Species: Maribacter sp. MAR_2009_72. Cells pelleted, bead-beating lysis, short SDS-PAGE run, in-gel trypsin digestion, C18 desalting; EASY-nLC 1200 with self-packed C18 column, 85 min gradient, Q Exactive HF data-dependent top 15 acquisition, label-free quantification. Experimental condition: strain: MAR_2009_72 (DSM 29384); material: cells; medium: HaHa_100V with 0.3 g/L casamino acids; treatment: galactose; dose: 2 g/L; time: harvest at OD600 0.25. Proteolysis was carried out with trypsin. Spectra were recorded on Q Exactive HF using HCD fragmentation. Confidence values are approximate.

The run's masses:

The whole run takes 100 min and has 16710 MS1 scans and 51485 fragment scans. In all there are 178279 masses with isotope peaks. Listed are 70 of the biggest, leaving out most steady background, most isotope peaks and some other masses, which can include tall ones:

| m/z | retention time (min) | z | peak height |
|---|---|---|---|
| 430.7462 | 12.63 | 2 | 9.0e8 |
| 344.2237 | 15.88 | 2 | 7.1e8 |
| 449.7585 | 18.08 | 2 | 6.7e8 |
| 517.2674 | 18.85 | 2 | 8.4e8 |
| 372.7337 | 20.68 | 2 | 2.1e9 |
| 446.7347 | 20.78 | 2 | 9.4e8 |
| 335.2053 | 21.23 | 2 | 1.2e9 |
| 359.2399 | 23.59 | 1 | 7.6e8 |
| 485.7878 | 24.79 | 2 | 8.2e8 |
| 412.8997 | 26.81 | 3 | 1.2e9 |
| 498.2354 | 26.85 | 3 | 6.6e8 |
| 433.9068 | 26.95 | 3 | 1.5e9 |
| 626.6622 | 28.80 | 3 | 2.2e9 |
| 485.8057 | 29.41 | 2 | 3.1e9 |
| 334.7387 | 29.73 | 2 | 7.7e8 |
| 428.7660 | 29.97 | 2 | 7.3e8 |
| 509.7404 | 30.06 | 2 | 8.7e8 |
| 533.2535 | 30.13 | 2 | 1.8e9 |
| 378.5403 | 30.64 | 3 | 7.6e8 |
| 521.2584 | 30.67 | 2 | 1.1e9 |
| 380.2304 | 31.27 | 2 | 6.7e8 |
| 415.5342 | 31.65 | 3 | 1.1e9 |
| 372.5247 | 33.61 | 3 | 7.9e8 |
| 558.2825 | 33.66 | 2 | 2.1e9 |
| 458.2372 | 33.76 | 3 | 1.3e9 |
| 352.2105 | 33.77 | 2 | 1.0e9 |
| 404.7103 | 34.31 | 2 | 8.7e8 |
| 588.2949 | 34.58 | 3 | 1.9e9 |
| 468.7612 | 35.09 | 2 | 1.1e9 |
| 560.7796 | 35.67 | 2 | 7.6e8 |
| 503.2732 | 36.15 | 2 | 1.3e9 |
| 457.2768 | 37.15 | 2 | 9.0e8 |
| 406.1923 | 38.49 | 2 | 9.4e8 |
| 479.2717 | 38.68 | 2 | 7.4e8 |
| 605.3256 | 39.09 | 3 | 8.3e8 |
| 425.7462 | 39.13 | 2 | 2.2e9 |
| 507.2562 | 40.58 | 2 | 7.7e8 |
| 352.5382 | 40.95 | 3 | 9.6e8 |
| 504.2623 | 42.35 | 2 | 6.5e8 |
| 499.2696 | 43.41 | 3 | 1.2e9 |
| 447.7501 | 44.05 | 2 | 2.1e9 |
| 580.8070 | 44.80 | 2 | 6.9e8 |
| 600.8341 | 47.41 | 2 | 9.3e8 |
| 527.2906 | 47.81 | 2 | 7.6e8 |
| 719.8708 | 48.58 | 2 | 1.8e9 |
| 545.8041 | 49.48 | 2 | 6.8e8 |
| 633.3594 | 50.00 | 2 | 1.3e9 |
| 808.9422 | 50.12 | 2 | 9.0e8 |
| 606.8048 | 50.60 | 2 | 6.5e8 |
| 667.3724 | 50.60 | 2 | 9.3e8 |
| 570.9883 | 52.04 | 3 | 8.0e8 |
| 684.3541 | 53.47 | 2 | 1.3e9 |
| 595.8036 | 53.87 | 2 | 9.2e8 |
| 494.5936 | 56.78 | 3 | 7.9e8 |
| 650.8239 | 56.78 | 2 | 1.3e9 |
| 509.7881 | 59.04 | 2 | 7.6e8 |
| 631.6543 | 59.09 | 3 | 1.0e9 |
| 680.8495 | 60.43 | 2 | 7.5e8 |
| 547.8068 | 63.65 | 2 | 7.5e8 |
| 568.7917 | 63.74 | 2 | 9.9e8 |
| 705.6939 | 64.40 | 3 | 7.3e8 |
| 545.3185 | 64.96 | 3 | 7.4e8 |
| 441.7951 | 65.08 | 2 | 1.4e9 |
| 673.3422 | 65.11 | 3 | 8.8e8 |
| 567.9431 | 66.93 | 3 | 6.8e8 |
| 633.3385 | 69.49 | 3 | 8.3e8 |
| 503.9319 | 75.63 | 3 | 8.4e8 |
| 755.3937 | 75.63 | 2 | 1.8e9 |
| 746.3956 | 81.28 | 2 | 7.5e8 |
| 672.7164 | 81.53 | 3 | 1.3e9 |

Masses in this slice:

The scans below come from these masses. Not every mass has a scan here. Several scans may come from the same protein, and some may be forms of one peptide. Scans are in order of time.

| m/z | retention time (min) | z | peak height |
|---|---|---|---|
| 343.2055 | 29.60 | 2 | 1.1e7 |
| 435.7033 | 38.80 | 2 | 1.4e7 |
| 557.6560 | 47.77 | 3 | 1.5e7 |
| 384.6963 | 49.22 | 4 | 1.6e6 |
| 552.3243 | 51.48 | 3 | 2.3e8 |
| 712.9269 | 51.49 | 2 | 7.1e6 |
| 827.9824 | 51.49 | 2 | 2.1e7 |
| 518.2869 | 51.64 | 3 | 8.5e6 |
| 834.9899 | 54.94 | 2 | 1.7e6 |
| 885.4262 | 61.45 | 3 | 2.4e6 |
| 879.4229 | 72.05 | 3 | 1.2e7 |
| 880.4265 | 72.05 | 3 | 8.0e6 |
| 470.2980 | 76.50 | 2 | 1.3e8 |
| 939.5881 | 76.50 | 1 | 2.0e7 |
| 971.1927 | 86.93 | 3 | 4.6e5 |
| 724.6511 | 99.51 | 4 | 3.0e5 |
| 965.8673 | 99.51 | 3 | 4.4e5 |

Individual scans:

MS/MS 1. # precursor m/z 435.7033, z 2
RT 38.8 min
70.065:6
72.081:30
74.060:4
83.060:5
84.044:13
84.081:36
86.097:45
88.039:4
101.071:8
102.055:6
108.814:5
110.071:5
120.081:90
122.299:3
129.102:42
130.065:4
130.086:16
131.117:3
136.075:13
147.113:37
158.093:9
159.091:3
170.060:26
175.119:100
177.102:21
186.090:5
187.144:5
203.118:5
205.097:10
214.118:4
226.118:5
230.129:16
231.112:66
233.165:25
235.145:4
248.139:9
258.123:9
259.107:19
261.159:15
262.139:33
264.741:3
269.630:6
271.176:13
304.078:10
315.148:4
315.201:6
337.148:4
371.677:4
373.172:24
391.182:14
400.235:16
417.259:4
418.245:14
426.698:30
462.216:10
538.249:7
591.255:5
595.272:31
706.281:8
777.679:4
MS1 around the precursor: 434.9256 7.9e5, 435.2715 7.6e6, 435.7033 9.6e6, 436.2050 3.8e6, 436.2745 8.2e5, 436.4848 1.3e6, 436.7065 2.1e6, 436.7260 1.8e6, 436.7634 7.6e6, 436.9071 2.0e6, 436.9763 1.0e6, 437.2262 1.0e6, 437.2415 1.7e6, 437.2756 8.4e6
Interpretation: QFGFEDK
Confidence: 99%
Source protein: Phosphoglycerate kinase (pgk, A0A1H4L2Y0, Maribacter dokdonensis)
Annotated peaks: E-H2O immonium 84.044; K-NH3 immonium 84.081; D immonium 88.039; a(1) 101.071; E immonium 102.055; F immonium 120.081; y(1)-H2O 129.102; y(1)-NH3 130.086; y(1) 147.113; a(2) 248.139; b(2)-H2O 258.123; b(2)-NH3 259.107; y(2) 262.139; y(4)++ 269.630; b(3)-H2O 315.148; y(6)++ 371.677; y(3)-H2O 373.172; y(3) 391.182; precursor-H2O++ 426.698; b(4)-H2O 462.216; y(4) 538.249; b(5)-H2O 591.255; y(5) 595.272; b(6)-H2O 706.281

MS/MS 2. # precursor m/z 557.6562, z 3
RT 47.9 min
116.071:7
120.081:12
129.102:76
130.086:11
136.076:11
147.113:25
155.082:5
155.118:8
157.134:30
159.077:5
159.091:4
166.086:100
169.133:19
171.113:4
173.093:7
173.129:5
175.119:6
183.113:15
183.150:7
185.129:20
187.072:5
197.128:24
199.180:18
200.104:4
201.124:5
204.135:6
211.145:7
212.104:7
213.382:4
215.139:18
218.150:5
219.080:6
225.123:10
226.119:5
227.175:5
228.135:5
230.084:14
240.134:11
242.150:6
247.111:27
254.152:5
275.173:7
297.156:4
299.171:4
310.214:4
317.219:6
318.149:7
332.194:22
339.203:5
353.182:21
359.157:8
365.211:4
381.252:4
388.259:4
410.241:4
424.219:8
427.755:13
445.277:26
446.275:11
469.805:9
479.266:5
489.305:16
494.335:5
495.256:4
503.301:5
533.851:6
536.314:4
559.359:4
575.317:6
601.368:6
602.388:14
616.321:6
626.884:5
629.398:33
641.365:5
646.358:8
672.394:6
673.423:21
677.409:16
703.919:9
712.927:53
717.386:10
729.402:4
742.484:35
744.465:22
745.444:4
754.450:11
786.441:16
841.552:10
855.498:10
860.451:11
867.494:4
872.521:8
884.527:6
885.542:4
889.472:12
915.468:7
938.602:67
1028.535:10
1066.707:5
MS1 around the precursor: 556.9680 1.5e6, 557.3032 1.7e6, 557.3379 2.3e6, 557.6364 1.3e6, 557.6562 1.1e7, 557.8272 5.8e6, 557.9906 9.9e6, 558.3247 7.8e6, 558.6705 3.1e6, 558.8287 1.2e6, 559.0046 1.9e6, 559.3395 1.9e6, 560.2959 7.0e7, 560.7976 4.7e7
Interpretation: VM[Oxidation]ATGEKPVLAILGGAK
Confidence: 99%
Source protein: Phosphoglycerate kinase (pgk, A0A1H4L2Y0, Maribacter dokdonensis)
Annotated peaks: y(1)-H2O 129.102; y(1)-NH3 130.086; y(1) 147.113; b(2)-CH4SO 183.113; y(2)-NH3 201.124; y(2) 218.150; int LGG 228.135; b(2) 247.111; b(3)-CH4SO 254.152; y(3) 275.173; int LGGA 299.171; int PVL 310.214; b(3) 318.149; y(4) 332.194; int ATGE 359.157; int PVLA 381.252; y(5) 445.277; y(10)++ 469.805; int PVLAI 494.335; y(11)++ 533.851; y(13)++ 626.884; y(7) 629.398; y(14)++ 677.409; y(15)-H2O++ 703.919; y(15)++ 712.927; y(8) 742.484; y(16)-CH4SO++ 754.450; y(16)++ 786.441; y(9) 841.552; y(10) 938.602; y(11) 1066.707
Probable co-eluting peptide: ELQAAITALGK (2+, m/z 557.83): y(2) 204.135; y(3) 317.219; y(5) 489.305; y(6) 602.388; y(7) 673.423; y(8) 744.465; y(9) 872.521

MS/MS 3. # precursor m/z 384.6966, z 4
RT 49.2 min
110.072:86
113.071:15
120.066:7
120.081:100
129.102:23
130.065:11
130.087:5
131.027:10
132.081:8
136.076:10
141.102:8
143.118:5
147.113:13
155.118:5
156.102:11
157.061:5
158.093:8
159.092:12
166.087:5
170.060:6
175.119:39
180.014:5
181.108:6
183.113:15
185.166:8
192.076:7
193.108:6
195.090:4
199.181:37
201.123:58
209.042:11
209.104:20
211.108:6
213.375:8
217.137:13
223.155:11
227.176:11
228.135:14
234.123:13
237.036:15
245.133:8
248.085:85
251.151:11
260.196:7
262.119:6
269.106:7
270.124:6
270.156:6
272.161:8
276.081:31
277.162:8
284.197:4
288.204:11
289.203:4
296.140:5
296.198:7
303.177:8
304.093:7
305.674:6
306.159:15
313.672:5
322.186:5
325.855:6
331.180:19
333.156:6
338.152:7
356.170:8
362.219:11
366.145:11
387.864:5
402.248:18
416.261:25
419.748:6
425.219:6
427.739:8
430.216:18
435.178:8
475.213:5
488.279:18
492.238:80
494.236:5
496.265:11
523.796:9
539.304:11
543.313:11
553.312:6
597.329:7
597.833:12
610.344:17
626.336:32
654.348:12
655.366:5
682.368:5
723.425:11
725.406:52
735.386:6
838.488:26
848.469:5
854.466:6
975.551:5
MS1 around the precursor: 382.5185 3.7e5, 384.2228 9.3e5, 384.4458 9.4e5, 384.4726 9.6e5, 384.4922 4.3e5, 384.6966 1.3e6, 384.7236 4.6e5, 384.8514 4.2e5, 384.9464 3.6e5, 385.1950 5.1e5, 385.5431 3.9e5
Interpretation: DIEWHMIGHLQR as its M+1 isotope
Confidence: 99%
Source protein: Pyridoxal phosphate homeostasis protein (SAMN05192545_1172, A0ABY0U9Z3, Maribacter dokdonensis)
Annotated peaks: H immonium 110.072; y(1)-NH3 158.093; W immonium 159.092; y(1) 175.119; a(2) 201.123; b(2)-H2O 211.108; y(4)++ 277.162; y(2) 303.177; y(5)++ 305.674; y(8)+++ 331.180; y(6)++ 362.219; y(3) 416.261; y(7)++ 427.739; y(8)++ 496.265; y(5) 610.344; y(6) 723.425; y(7) 854.466

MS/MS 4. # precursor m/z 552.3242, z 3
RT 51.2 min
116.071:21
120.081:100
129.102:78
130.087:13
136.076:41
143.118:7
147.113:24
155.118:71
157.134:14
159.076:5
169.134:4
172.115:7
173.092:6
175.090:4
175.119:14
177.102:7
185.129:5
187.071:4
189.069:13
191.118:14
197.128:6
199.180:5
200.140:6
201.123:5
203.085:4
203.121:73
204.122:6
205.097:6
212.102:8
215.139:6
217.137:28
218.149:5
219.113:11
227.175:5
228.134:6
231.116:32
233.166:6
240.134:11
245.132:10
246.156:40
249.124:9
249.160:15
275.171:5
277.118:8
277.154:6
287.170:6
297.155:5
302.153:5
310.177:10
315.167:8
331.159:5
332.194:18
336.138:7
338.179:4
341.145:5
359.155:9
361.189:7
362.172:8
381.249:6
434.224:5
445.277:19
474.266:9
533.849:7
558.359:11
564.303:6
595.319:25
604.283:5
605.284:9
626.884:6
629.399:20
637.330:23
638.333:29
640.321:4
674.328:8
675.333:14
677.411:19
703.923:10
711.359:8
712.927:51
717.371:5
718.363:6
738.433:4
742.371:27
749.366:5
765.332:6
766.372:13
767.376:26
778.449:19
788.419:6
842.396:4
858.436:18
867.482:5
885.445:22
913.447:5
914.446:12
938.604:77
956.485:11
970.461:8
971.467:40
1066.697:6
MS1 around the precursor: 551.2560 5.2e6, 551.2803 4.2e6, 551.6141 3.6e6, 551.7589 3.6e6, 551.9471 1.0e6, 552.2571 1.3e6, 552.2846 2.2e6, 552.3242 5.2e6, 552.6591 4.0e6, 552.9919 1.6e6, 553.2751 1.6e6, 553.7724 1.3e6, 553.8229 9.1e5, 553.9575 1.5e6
Relative to scan 2, this peptide measures about 16.00 Da lighter. Recurring here: scan 2's y(5), y(7), y(10), y(11), y(11)++, y(13)++, y(14)++ and y(15)++. Shifted by that mass, divided by the ion's charge: scan 2's b(2) to 231.116, b(3) to 302.153, y(16)++ to 778.449.
Interpretation: VMATGEKPVLAILGGAK
Confidence: 99%
Source protein: Phosphoglycerate kinase (pgk, A0A1H4L2Y0, Maribacter dokdonensis)
Annotated peaks: y(1)-H2O 129.102; y(1)-NH3 130.087; y(1) 147.113; y(2)-H2O 200.140; y(2)-NH3 201.123; a(2) 203.121; y(2) 218.149; int LGG 228.134; b(2) 231.116; y(3) 275.171; b(3) 302.153; y(4)-NH3 315.167; y(4) 332.194; int ATGE 359.155; int PVLA 381.249; y(5) 445.277; y(11)++ 533.849; y(6) 558.359; y(13)++ 626.884; y(7) 629.399; y(14)++ 677.411; y(15)-H2O++ 703.923; y(15)++ 712.927; y(16)++ 778.449; y(10) 938.604; y(11) 1066.697

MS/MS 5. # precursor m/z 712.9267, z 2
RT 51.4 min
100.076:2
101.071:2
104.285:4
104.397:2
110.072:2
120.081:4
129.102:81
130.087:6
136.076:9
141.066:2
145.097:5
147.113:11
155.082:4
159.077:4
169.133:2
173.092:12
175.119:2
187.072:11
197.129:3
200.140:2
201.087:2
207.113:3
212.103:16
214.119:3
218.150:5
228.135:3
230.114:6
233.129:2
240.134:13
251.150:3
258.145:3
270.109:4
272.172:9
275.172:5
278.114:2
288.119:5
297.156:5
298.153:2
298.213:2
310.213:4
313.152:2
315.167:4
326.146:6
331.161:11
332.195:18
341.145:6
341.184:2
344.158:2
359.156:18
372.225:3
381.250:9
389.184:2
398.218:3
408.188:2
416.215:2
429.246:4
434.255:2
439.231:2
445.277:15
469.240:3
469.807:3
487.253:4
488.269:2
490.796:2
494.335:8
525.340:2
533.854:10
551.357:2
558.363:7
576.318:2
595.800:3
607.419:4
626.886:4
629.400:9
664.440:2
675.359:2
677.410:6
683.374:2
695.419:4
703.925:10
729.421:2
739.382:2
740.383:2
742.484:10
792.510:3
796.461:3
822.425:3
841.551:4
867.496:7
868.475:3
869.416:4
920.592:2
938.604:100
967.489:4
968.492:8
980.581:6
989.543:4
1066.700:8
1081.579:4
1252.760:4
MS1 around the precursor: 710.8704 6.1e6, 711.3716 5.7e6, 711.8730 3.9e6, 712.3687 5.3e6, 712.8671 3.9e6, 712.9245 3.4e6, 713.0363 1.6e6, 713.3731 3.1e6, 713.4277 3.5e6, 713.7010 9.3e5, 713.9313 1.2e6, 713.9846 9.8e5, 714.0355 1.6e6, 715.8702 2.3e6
Compared with scan 4, this peptide measures about 230.11 Da lighter. The two peak together, so the shorter may have broken off the longer in the ion source. The peaks in common include that scan's y(5), y(6), y(7), y(10), y(11), y(11)++, y(13)++ and y(14)++.
Interpretation: ATGEKPVLAILGGAK
Confidence: 99%
Source protein: Phosphoglycerate kinase (pgk, A0A1H4L2Y0, Maribacter dokdonensis)
Annotated peaks: y(1)-H2O 129.102; y(1)-NH3 130.087; int TG-H2O 141.066; a(2) 145.097; y(1) 147.113; b(2)-H2O 155.082; int TG 159.077; int PV-CO 169.133; b(2) 173.092; int GE 187.072; int PV 197.129; y(2)-H2O 200.140; b(3)-H2O 212.103; y(2) 218.150; int LGG 228.135; b(3) 230.114; y(3)-NH3 258.145; int TGE-H2O 270.109; y(3) 275.172; int TGE 288.119; int LAI 298.213; int PVL 310.213; y(4)-NH3 315.167; a(4) 331.161; y(4) 332.195; b(4)-H2O 341.145; b(4) 359.156; int PVLA 381.250; int TGEK 416.215; b(9)++ 434.255; y(5) 445.277; b(5)-H2O 469.240; y(10)++ 469.807; b(5) 487.253; b(10)++ 490.796; int PVLAI 494.335; y(11)-NH3++ 525.340; y(11)++ 533.854; y(6) 558.363; int PVLAIL 607.419; y(13)++ 626.886; y(7) 629.400; y(14)++ 677.410; b(7) 683.374; precursor-H2O++ 703.925; y(8) 742.484; b(8) 796.461; y(9) 841.551; b(9) 867.496; y(10) 938.604; b(10) 980.581; y(11) 1066.700; y(13) 1252.760

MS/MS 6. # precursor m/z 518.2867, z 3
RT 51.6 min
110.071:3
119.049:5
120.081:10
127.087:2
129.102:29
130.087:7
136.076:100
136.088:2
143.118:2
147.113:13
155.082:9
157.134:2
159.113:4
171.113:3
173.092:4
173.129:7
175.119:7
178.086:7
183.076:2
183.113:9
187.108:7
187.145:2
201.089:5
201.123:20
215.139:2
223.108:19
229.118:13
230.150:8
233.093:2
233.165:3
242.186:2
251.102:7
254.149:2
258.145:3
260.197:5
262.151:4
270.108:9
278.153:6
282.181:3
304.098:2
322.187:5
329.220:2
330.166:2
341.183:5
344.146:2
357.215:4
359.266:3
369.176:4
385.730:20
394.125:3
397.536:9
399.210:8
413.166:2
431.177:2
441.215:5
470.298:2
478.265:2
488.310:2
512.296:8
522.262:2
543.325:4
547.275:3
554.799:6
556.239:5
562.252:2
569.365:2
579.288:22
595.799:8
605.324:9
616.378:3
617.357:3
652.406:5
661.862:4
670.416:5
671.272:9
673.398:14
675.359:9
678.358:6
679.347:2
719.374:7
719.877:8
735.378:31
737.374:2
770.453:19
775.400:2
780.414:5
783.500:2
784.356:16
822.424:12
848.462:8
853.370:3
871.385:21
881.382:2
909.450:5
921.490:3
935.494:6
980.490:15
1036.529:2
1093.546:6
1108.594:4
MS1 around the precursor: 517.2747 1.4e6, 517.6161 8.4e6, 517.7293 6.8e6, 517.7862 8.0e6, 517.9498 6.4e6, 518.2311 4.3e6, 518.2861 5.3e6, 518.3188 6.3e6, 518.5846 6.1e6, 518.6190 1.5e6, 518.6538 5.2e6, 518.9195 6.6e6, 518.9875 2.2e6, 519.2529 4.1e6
Interpretation: LDITKAEYEEVLK as its M+2 isotope
Confidence: 99%
Annotated peaks: y(1)-H2O 129.102; y(1)-NH3 130.087; Y immonium 136.076; y(1) 147.113; a(2) 201.123; b(2) 229.118; y(2)-H2O 242.186; y(2) 260.197; int DIT 330.166; y(3) 359.266; y(4)-H2O 470.298; y(4) 488.310; y(9)++ 554.799; y(10)++ 605.324; y(5) 617.357; y(11)++ 661.862; y(12)++ 719.374; y(12)++ iso1 719.877; y(6) 780.414; y(7) 909.450; y(8) 980.490; y(9) 1108.594

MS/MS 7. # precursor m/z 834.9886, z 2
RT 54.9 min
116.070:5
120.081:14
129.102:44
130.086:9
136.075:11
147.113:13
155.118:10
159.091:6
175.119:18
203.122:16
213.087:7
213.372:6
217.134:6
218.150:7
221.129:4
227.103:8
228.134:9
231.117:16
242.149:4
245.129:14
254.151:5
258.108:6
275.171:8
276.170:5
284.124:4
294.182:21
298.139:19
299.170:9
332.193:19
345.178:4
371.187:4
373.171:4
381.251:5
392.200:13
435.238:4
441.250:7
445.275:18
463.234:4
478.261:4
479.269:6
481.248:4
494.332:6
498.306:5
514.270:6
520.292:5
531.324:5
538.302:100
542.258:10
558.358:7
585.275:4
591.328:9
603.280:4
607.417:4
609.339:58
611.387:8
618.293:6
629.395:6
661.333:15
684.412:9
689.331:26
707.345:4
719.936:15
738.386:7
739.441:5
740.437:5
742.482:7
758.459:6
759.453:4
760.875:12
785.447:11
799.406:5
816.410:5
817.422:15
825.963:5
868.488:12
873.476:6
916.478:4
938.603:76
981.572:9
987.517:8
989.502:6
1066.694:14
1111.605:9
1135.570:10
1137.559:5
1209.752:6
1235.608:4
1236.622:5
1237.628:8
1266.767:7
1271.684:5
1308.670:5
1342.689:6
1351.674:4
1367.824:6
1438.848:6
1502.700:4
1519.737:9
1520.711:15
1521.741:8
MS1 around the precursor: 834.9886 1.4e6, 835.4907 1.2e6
Against scan 4, this peptide measures about 14.01 Da heavier. Recurring here: that scan's y(2), y(3), y(4), y(5), y(6), y(7), y(10) and y(11). Moved by the same mass, divided by the ion's charge: that scan's y(14)++ to 684.412, y(15)++ to 719.936, y(16)++ to 785.447.
Interpretation: VMATGE[Methyl]KPVLAILGGAK
Confidence: 90%
Source protein: Phosphoglycerate kinase (pgk, A0A1H4L2Y0, Maribacter dokdonensis)
Annotated peaks: y(1)-H2O 129.102; y(1)-NH3 130.086; y(1) 147.113; a(2) 203.122; y(2) 218.150; int LGG 228.134; b(2) 231.117; y(3) 275.171; int LGGA 299.170; y(4) 332.193; int ATGE[Methyl] 373.171; int PVLA 381.251; y(5) 445.275; int PVLAI 494.332; y(6) 558.358; b(6)-H2O 585.275; b(6) 603.280; int PVLAIL 607.417; y(7) 629.395; y(14)++ 684.412; y(15)++ 719.936; y(8) 742.482; y(16)++ 785.447; y(10) 938.603; y(11) 1066.694; b(11) 1111.605; y(12) 1209.752; y(13) 1266.767; y(14) 1367.824; y(15) 1438.848

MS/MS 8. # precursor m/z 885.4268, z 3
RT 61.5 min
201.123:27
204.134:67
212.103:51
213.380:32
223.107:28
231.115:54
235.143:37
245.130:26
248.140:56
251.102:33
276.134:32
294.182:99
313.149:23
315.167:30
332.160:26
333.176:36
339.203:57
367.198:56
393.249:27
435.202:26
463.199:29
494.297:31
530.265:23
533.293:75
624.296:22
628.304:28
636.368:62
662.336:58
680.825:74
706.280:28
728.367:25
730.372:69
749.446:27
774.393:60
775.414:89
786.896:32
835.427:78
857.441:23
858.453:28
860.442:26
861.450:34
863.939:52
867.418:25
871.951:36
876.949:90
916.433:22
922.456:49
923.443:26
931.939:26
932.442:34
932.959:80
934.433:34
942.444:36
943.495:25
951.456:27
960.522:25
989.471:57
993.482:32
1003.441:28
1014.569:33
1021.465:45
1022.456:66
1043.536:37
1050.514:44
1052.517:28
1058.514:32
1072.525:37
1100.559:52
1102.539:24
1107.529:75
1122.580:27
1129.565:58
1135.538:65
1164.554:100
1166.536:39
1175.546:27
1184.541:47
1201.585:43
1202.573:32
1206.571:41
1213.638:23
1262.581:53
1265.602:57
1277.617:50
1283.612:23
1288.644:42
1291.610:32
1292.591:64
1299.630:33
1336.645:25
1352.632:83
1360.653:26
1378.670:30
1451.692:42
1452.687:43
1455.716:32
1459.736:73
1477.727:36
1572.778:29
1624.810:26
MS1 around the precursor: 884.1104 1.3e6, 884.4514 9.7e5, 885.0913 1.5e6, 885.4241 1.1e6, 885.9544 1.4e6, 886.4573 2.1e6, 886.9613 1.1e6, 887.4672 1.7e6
Interpretation: QFGFEDKVSYVSTGGGAM[Oxidation]LESLEGK as its M+2 isotope
Confidence: 99%
Source protein: Phosphoglycerate kinase (pgk, A0A1H4L2Y0, Maribacter dokdonensis)
Annotated peaks: y(2) 204.134; a(2) 248.140; b(2) 276.134; y(3)-H2O 315.167; y(3) 333.176; b(4)-NH3 463.199; y(5) 533.293; y(13)-H2O++ 624.296; y(6) 662.336; b(6)-H2O 706.280; y(7) 775.414; y(8)-CH4SO 858.453; y(8) 922.456; b(8)-NH3 934.433; b(8) 951.456; y(9) 993.482; b(9)-NH3 1021.465; y(11)-CH4SO 1043.536; y(10) 1050.514; y(12)-CH4SO 1100.559; y(11) 1107.529; y(12) 1164.554; y(24)++ 1262.581; y(13) 1265.602; y(14)-CH4SO 1288.644; y(14) 1352.632; y(15) 1451.692; y(15) iso1 1452.687

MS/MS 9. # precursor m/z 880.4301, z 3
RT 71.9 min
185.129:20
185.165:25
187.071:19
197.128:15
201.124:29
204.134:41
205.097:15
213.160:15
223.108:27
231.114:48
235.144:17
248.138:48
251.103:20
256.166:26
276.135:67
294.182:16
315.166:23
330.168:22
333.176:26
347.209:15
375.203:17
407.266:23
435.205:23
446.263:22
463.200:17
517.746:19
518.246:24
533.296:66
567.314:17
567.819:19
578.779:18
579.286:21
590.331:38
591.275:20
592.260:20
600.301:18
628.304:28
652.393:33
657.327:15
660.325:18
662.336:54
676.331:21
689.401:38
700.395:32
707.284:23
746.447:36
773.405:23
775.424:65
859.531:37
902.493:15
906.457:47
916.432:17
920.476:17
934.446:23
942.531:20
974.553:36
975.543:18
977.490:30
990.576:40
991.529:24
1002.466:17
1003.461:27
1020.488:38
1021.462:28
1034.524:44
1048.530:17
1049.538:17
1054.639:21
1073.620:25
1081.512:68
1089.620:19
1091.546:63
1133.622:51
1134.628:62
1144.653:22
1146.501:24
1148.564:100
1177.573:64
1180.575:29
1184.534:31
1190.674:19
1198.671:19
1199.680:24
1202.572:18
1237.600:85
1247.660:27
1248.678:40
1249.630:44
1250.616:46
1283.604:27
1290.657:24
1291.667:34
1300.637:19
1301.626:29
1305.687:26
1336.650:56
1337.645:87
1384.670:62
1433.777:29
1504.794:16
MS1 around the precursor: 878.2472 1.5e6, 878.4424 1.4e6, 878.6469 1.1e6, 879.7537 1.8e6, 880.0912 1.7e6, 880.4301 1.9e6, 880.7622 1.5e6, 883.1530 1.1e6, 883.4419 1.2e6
Interpretation: QFGFEDKVSYVSTGGGAMLESLEGK as its M+3 isotope
Confidence: 99%
Source protein: Phosphoglycerate kinase (pgk, A0A1H4L2Y0, Maribacter dokdonensis)
Annotated peaks: y(2) 204.134; a(2) 248.138; b(2) 276.135; y(3)-H2O 315.166; int LES 330.168; y(3) 333.176; y(4) 446.263; b(4)-NH3 463.200; y(5) 533.296; y(6) 662.336; y(7) 775.424; y(8) 906.457; b(8)-NH3 934.446; y(9) 977.490; b(9)-H2O 1020.488; b(9)-NH3 1021.462; y(10) 1034.524; y(11) 1091.546; y(12) 1148.564; b(10)-NH3 1184.534; y(13) 1249.630; b(11)-NH3 1283.604; b(11) 1300.637; y(14) 1336.650; y(14) iso1 1337.645

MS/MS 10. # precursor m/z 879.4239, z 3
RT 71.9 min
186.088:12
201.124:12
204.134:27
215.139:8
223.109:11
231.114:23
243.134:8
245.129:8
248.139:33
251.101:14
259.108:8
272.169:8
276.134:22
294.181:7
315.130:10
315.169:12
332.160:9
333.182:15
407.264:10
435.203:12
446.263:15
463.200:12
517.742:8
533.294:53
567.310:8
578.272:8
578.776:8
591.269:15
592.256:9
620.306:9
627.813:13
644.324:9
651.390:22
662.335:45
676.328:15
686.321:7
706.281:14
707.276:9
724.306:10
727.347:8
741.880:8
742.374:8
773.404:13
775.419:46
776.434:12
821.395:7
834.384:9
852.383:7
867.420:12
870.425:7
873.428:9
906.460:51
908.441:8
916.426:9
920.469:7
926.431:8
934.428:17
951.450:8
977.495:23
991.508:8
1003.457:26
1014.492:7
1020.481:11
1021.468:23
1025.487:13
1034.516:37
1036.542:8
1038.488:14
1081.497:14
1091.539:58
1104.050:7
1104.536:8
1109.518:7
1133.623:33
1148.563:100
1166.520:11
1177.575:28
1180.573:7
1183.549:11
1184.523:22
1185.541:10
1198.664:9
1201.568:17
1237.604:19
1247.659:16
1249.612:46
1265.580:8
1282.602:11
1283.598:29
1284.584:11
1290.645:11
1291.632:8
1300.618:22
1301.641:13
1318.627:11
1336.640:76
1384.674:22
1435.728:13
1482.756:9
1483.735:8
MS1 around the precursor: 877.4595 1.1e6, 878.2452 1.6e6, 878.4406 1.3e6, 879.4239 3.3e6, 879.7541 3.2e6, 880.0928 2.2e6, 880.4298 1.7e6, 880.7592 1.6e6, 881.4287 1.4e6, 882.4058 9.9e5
Interpretation: QFGFEDKVSYVSTGGGAMLESLEGK
Confidence: 99%
Source protein: Phosphoglycerate kinase (pgk, A0A1H4L2Y0, Maribacter dokdonensis)
Annotated peaks: int GGA 186.088; int SL 201.124; y(2) 204.134; int LE-CO 215.139; int SY-CO 223.109; int LE 243.134; int ML 245.129; a(2) 248.139; int SY 251.101; b(2)-NH3 259.108; b(2) 276.134; y(3)-H2O 315.169; y(3) 333.182; y(4) 446.263; b(4)-NH3 463.200; y(5) 533.294; y(6)-H2O 644.324; y(6) 662.335; b(6)-H2O 706.281; b(6)-NH3 707.276; y(7) 775.419; b(7)-H2O 834.384; b(7) 852.383; precursor-H2O+++ 873.428; y(8) 906.460; b(8)-NH3 934.428; b(8) 951.450; y(9) 977.495; y(20)++ 1014.492; b(9)-H2O 1020.481; b(9)-NH3 1021.468; y(10) 1034.516; b(9) 1038.488; y(11) 1091.539; y(12) 1148.563; b(10)-H2O 1183.549; b(10)-NH3 1184.523; b(10) 1201.568; y(13) 1249.612; b(11)-H2O 1282.602; b(11)-NH3 1283.598; b(11) 1300.618; y(14)-H2O 1318.627; y(14) 1336.640; y(15) 1435.728

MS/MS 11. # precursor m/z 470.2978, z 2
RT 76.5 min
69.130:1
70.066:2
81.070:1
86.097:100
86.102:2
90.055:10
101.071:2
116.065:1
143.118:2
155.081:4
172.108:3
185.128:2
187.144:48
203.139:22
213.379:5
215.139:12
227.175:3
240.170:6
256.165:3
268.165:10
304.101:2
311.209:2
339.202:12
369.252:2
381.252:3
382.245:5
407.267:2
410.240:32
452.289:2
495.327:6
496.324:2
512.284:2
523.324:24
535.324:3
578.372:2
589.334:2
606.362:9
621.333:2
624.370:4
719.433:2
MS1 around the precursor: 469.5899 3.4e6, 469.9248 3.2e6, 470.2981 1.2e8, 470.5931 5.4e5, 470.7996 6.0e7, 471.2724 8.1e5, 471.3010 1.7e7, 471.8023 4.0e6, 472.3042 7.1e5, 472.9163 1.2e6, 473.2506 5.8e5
Interpretation: TLPGIAAILA
Confidence: 90%
Source protein: Phosphoglycerate kinase (pgk, A0A1H4L2Y0, Maribacter dokdonensis)
Annotated peaks: P immonium 70.066; L/I immonium 86.097; y(1) 90.055; int PG 155.081; y(2)-H2O 185.128; a(2) 187.144; y(2) 203.139; b(2) 215.139; int IL 227.175; int IAA 256.165; int LPG 268.165; int PGIA 339.202; y(4)-H2O 369.252; int LPGI 381.252; int PGIAA 410.240; int PGIAAI 523.324; b(6)-H2O 535.324; b(7)-H2O 606.362; b(7) 624.370; b(8)-H2O 719.433

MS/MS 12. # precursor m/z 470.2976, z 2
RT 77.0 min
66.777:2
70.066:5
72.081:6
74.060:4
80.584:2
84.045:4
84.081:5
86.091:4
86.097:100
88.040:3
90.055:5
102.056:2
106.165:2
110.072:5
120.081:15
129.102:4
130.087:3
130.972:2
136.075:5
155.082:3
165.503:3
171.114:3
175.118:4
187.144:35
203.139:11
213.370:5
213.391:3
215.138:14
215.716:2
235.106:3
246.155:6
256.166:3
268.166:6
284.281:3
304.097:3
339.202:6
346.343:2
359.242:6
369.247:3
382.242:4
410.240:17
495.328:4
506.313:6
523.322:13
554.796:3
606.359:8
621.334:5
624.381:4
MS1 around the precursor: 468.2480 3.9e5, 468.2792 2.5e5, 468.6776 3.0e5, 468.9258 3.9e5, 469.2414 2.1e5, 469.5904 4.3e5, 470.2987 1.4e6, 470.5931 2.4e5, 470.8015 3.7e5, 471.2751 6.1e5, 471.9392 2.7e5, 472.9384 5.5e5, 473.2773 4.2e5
The same precursor as scan 11. The peaks in common include that scan's b(2), b(7), y(1) and y(2).
Interpretation: TLPGIAAILA
Confidence: 90%
Source protein: Phosphoglycerate kinase (pgk, A0A1H4L2Y0, Maribacter dokdonensis)
Annotated peaks: P immonium 70.066; a(1) 74.060; L/I immonium 86.097; y(1) 90.055; int PG 155.082; int GI 171.114; a(2) 187.144; y(2) 203.139; b(2) 215.138; int IAA 256.166; int LPG 268.166; int PGIA 339.202; y(4)-H2O 369.247; int PGIAA 410.240; int PGIAAI 523.322; b(7)-H2O 606.359; b(7) 624.381

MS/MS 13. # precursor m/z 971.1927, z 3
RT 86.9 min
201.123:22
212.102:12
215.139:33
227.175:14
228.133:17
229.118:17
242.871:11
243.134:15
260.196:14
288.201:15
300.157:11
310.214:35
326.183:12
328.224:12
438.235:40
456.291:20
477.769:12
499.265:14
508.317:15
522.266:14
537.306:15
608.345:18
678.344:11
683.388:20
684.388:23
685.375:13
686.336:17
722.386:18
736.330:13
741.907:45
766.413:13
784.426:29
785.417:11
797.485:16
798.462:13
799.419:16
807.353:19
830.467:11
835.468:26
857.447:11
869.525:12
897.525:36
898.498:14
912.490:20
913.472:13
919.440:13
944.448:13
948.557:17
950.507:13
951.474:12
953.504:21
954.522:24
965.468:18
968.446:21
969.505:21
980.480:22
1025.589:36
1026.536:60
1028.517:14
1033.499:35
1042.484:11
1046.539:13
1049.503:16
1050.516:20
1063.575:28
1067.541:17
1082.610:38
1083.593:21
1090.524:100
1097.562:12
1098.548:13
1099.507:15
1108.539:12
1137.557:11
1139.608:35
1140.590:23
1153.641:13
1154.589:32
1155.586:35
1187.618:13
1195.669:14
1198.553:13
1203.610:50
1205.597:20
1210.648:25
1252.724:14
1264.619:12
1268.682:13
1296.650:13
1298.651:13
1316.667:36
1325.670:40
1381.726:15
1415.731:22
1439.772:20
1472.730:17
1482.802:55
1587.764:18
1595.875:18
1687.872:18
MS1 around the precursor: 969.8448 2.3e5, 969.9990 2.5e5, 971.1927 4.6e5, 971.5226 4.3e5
Interpretation: ITIIENILDKVDDLIIGGGM[Oxidation]TYTFIK
Confidence: 90%
Source protein: Phosphoglycerate kinase (pgk, A0A1H4L2Y0, Maribacter dokdonensis)
Annotated peaks: b(2) 215.139; int IGG 228.133; y(2) 260.196; b(3)-H2O 310.214; b(3) 328.224; y(4) 508.317; b(6) 684.388; b(13)++ 741.907; b(7) 797.485; b(14)++ 798.462; y(8)-CH4SO 912.490; y(9)-CH4SO 969.505; b(9) 1025.589; y(9) 1033.499; y(10) 1090.524; y(11)-CH4SO 1139.608; y(11) 1203.610; y(12) 1316.667; b(13) 1482.802; b(14) 1595.875

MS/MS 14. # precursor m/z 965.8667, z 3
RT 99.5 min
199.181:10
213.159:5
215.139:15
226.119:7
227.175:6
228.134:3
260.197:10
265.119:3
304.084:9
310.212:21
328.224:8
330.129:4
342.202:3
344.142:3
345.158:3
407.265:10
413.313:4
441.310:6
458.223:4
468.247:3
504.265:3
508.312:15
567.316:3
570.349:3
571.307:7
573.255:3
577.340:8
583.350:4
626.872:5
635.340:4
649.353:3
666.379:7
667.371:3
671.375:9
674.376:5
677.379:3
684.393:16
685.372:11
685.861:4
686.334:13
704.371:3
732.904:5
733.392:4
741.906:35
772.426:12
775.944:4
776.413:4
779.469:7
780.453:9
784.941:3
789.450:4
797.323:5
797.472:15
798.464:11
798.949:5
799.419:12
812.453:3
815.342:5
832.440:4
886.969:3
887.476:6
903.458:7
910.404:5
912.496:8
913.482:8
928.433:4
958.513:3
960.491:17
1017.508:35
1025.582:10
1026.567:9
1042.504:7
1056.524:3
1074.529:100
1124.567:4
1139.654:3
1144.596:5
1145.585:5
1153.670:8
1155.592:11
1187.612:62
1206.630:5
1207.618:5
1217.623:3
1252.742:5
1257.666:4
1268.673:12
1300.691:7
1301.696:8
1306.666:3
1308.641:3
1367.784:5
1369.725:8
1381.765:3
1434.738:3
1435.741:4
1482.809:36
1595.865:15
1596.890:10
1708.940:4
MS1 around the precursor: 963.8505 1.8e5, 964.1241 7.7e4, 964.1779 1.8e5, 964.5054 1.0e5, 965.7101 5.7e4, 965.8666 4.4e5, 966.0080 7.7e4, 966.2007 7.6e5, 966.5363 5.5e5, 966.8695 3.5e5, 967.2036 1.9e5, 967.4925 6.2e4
Against scan 13, the neutral mass is about 15.98 Da lighter. Recurring here: that scan's b(6), b(7), b(9), b(13), b(13)++, b(14), y(2) and y(4). Shifted by that mass: scan 13's y(9) to 1017.508, y(10) to 1074.529, y(11) to 1187.612, y(12) to 1300.691.
Interpretation: ITIIENILDKVDDLIIGGGMTYTFIK
Confidence: 99%
Source protein: Phosphoglycerate kinase (pgk, A0A1H4L2Y0, Maribacter dokdonensis)
Annotated peaks: int II-CO 199.181; b(2) 215.139; int II 227.175; int NI 228.134; y(2) 260.197; int TY 265.119; b(3)-H2O 310.212; b(3) 328.224; int VDD 330.129; int ILD 342.202; int DDL 344.142; y(3) 407.265; a(4) 413.313; b(4) 441.310; int DKVD 458.223; y(4) 508.312; b(5) 570.349; b(10)++ 577.340; b(11)++ 626.872; b(6)-H2O 666.379; b(6)-NH3 667.371; y(5) 671.375; b(6) 684.393; b(13)-H2O++ 732.904; b(13)-NH3++ 733.392; b(13)++ 741.906; y(6) 772.426; b(7)-H2O 779.469; b(7)-NH3 780.453; b(14)-H2O++ 789.450; b(7) 797.472; y(7) 903.458; y(8) 960.491; y(9) 1017.508; b(9) 1025.582; y(10)-H2O 1056.524; y(10) 1074.529; b(10) 1153.670; y(11) 1187.612; b(11) 1252.742; y(12) 1300.691; y(12) iso1 1301.696; b(12) 1367.784; b(13) 1482.809; b(14) 1595.865; b(15) 1708.940

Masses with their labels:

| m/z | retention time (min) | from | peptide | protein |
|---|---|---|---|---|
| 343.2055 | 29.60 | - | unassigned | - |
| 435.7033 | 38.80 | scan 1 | QFGFEDK | pgk |
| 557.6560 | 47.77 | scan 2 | VM[Oxidation]ATGEKPVLAILGGAK | pgk |
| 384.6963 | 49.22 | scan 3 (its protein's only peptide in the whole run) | DIEWHMIGHLQR as its M+1 isotope | Pyridoxal phosphate homeostasis protein (A0ABY0U9Z3) (rests on one peptide) |
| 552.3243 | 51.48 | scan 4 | VMATGEKPVLAILGGAK | pgk |
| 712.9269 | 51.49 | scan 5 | ATGEKPVLAILGGAK | pgk |
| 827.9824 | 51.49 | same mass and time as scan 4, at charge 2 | VMATGEKPVLAILGGAK | pgk |
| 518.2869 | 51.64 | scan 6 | LDITKAEYEEVLK as its M+2 isotope | - |
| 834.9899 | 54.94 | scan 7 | VMATGE[Methyl]KPVLAILGGAK | pgk |
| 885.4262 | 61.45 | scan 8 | QFGFEDKVSYVSTGGGAM[Oxidation]LESLEGK as its M+2 isotope | pgk |
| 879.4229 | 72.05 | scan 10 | QFGFEDKVSYVSTGGGAMLESLEGK | pgk |
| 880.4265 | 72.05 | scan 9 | QFGFEDKVSYVSTGGGAMLESLEGK as its M+3 isotope | pgk |
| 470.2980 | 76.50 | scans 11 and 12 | TLPGIAAILA | pgk |
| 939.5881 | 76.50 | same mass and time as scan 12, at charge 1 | TLPGIAAILA | pgk |
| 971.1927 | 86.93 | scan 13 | ITIIENILDKVDDLIIGGGM[Oxidation]TYTFIK | pgk |
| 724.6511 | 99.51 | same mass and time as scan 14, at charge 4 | ITIIENILDKVDDLIIGGGMTYTFIK | pgk |
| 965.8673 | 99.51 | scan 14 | ITIIENILDKVDDLIIGGGMTYTFIK | pgk |

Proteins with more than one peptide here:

- Scans 1, 2, 4, 5, 7, 8, 9, 10, 11, 12, 13 and 14: 6 peptides of Phosphoglycerate kinase (pgk, A0A1H4L2Y0, Maribacter dokdonensis). These scans cover residues 182-198, 203-228 and 362-396 of its 396 residues.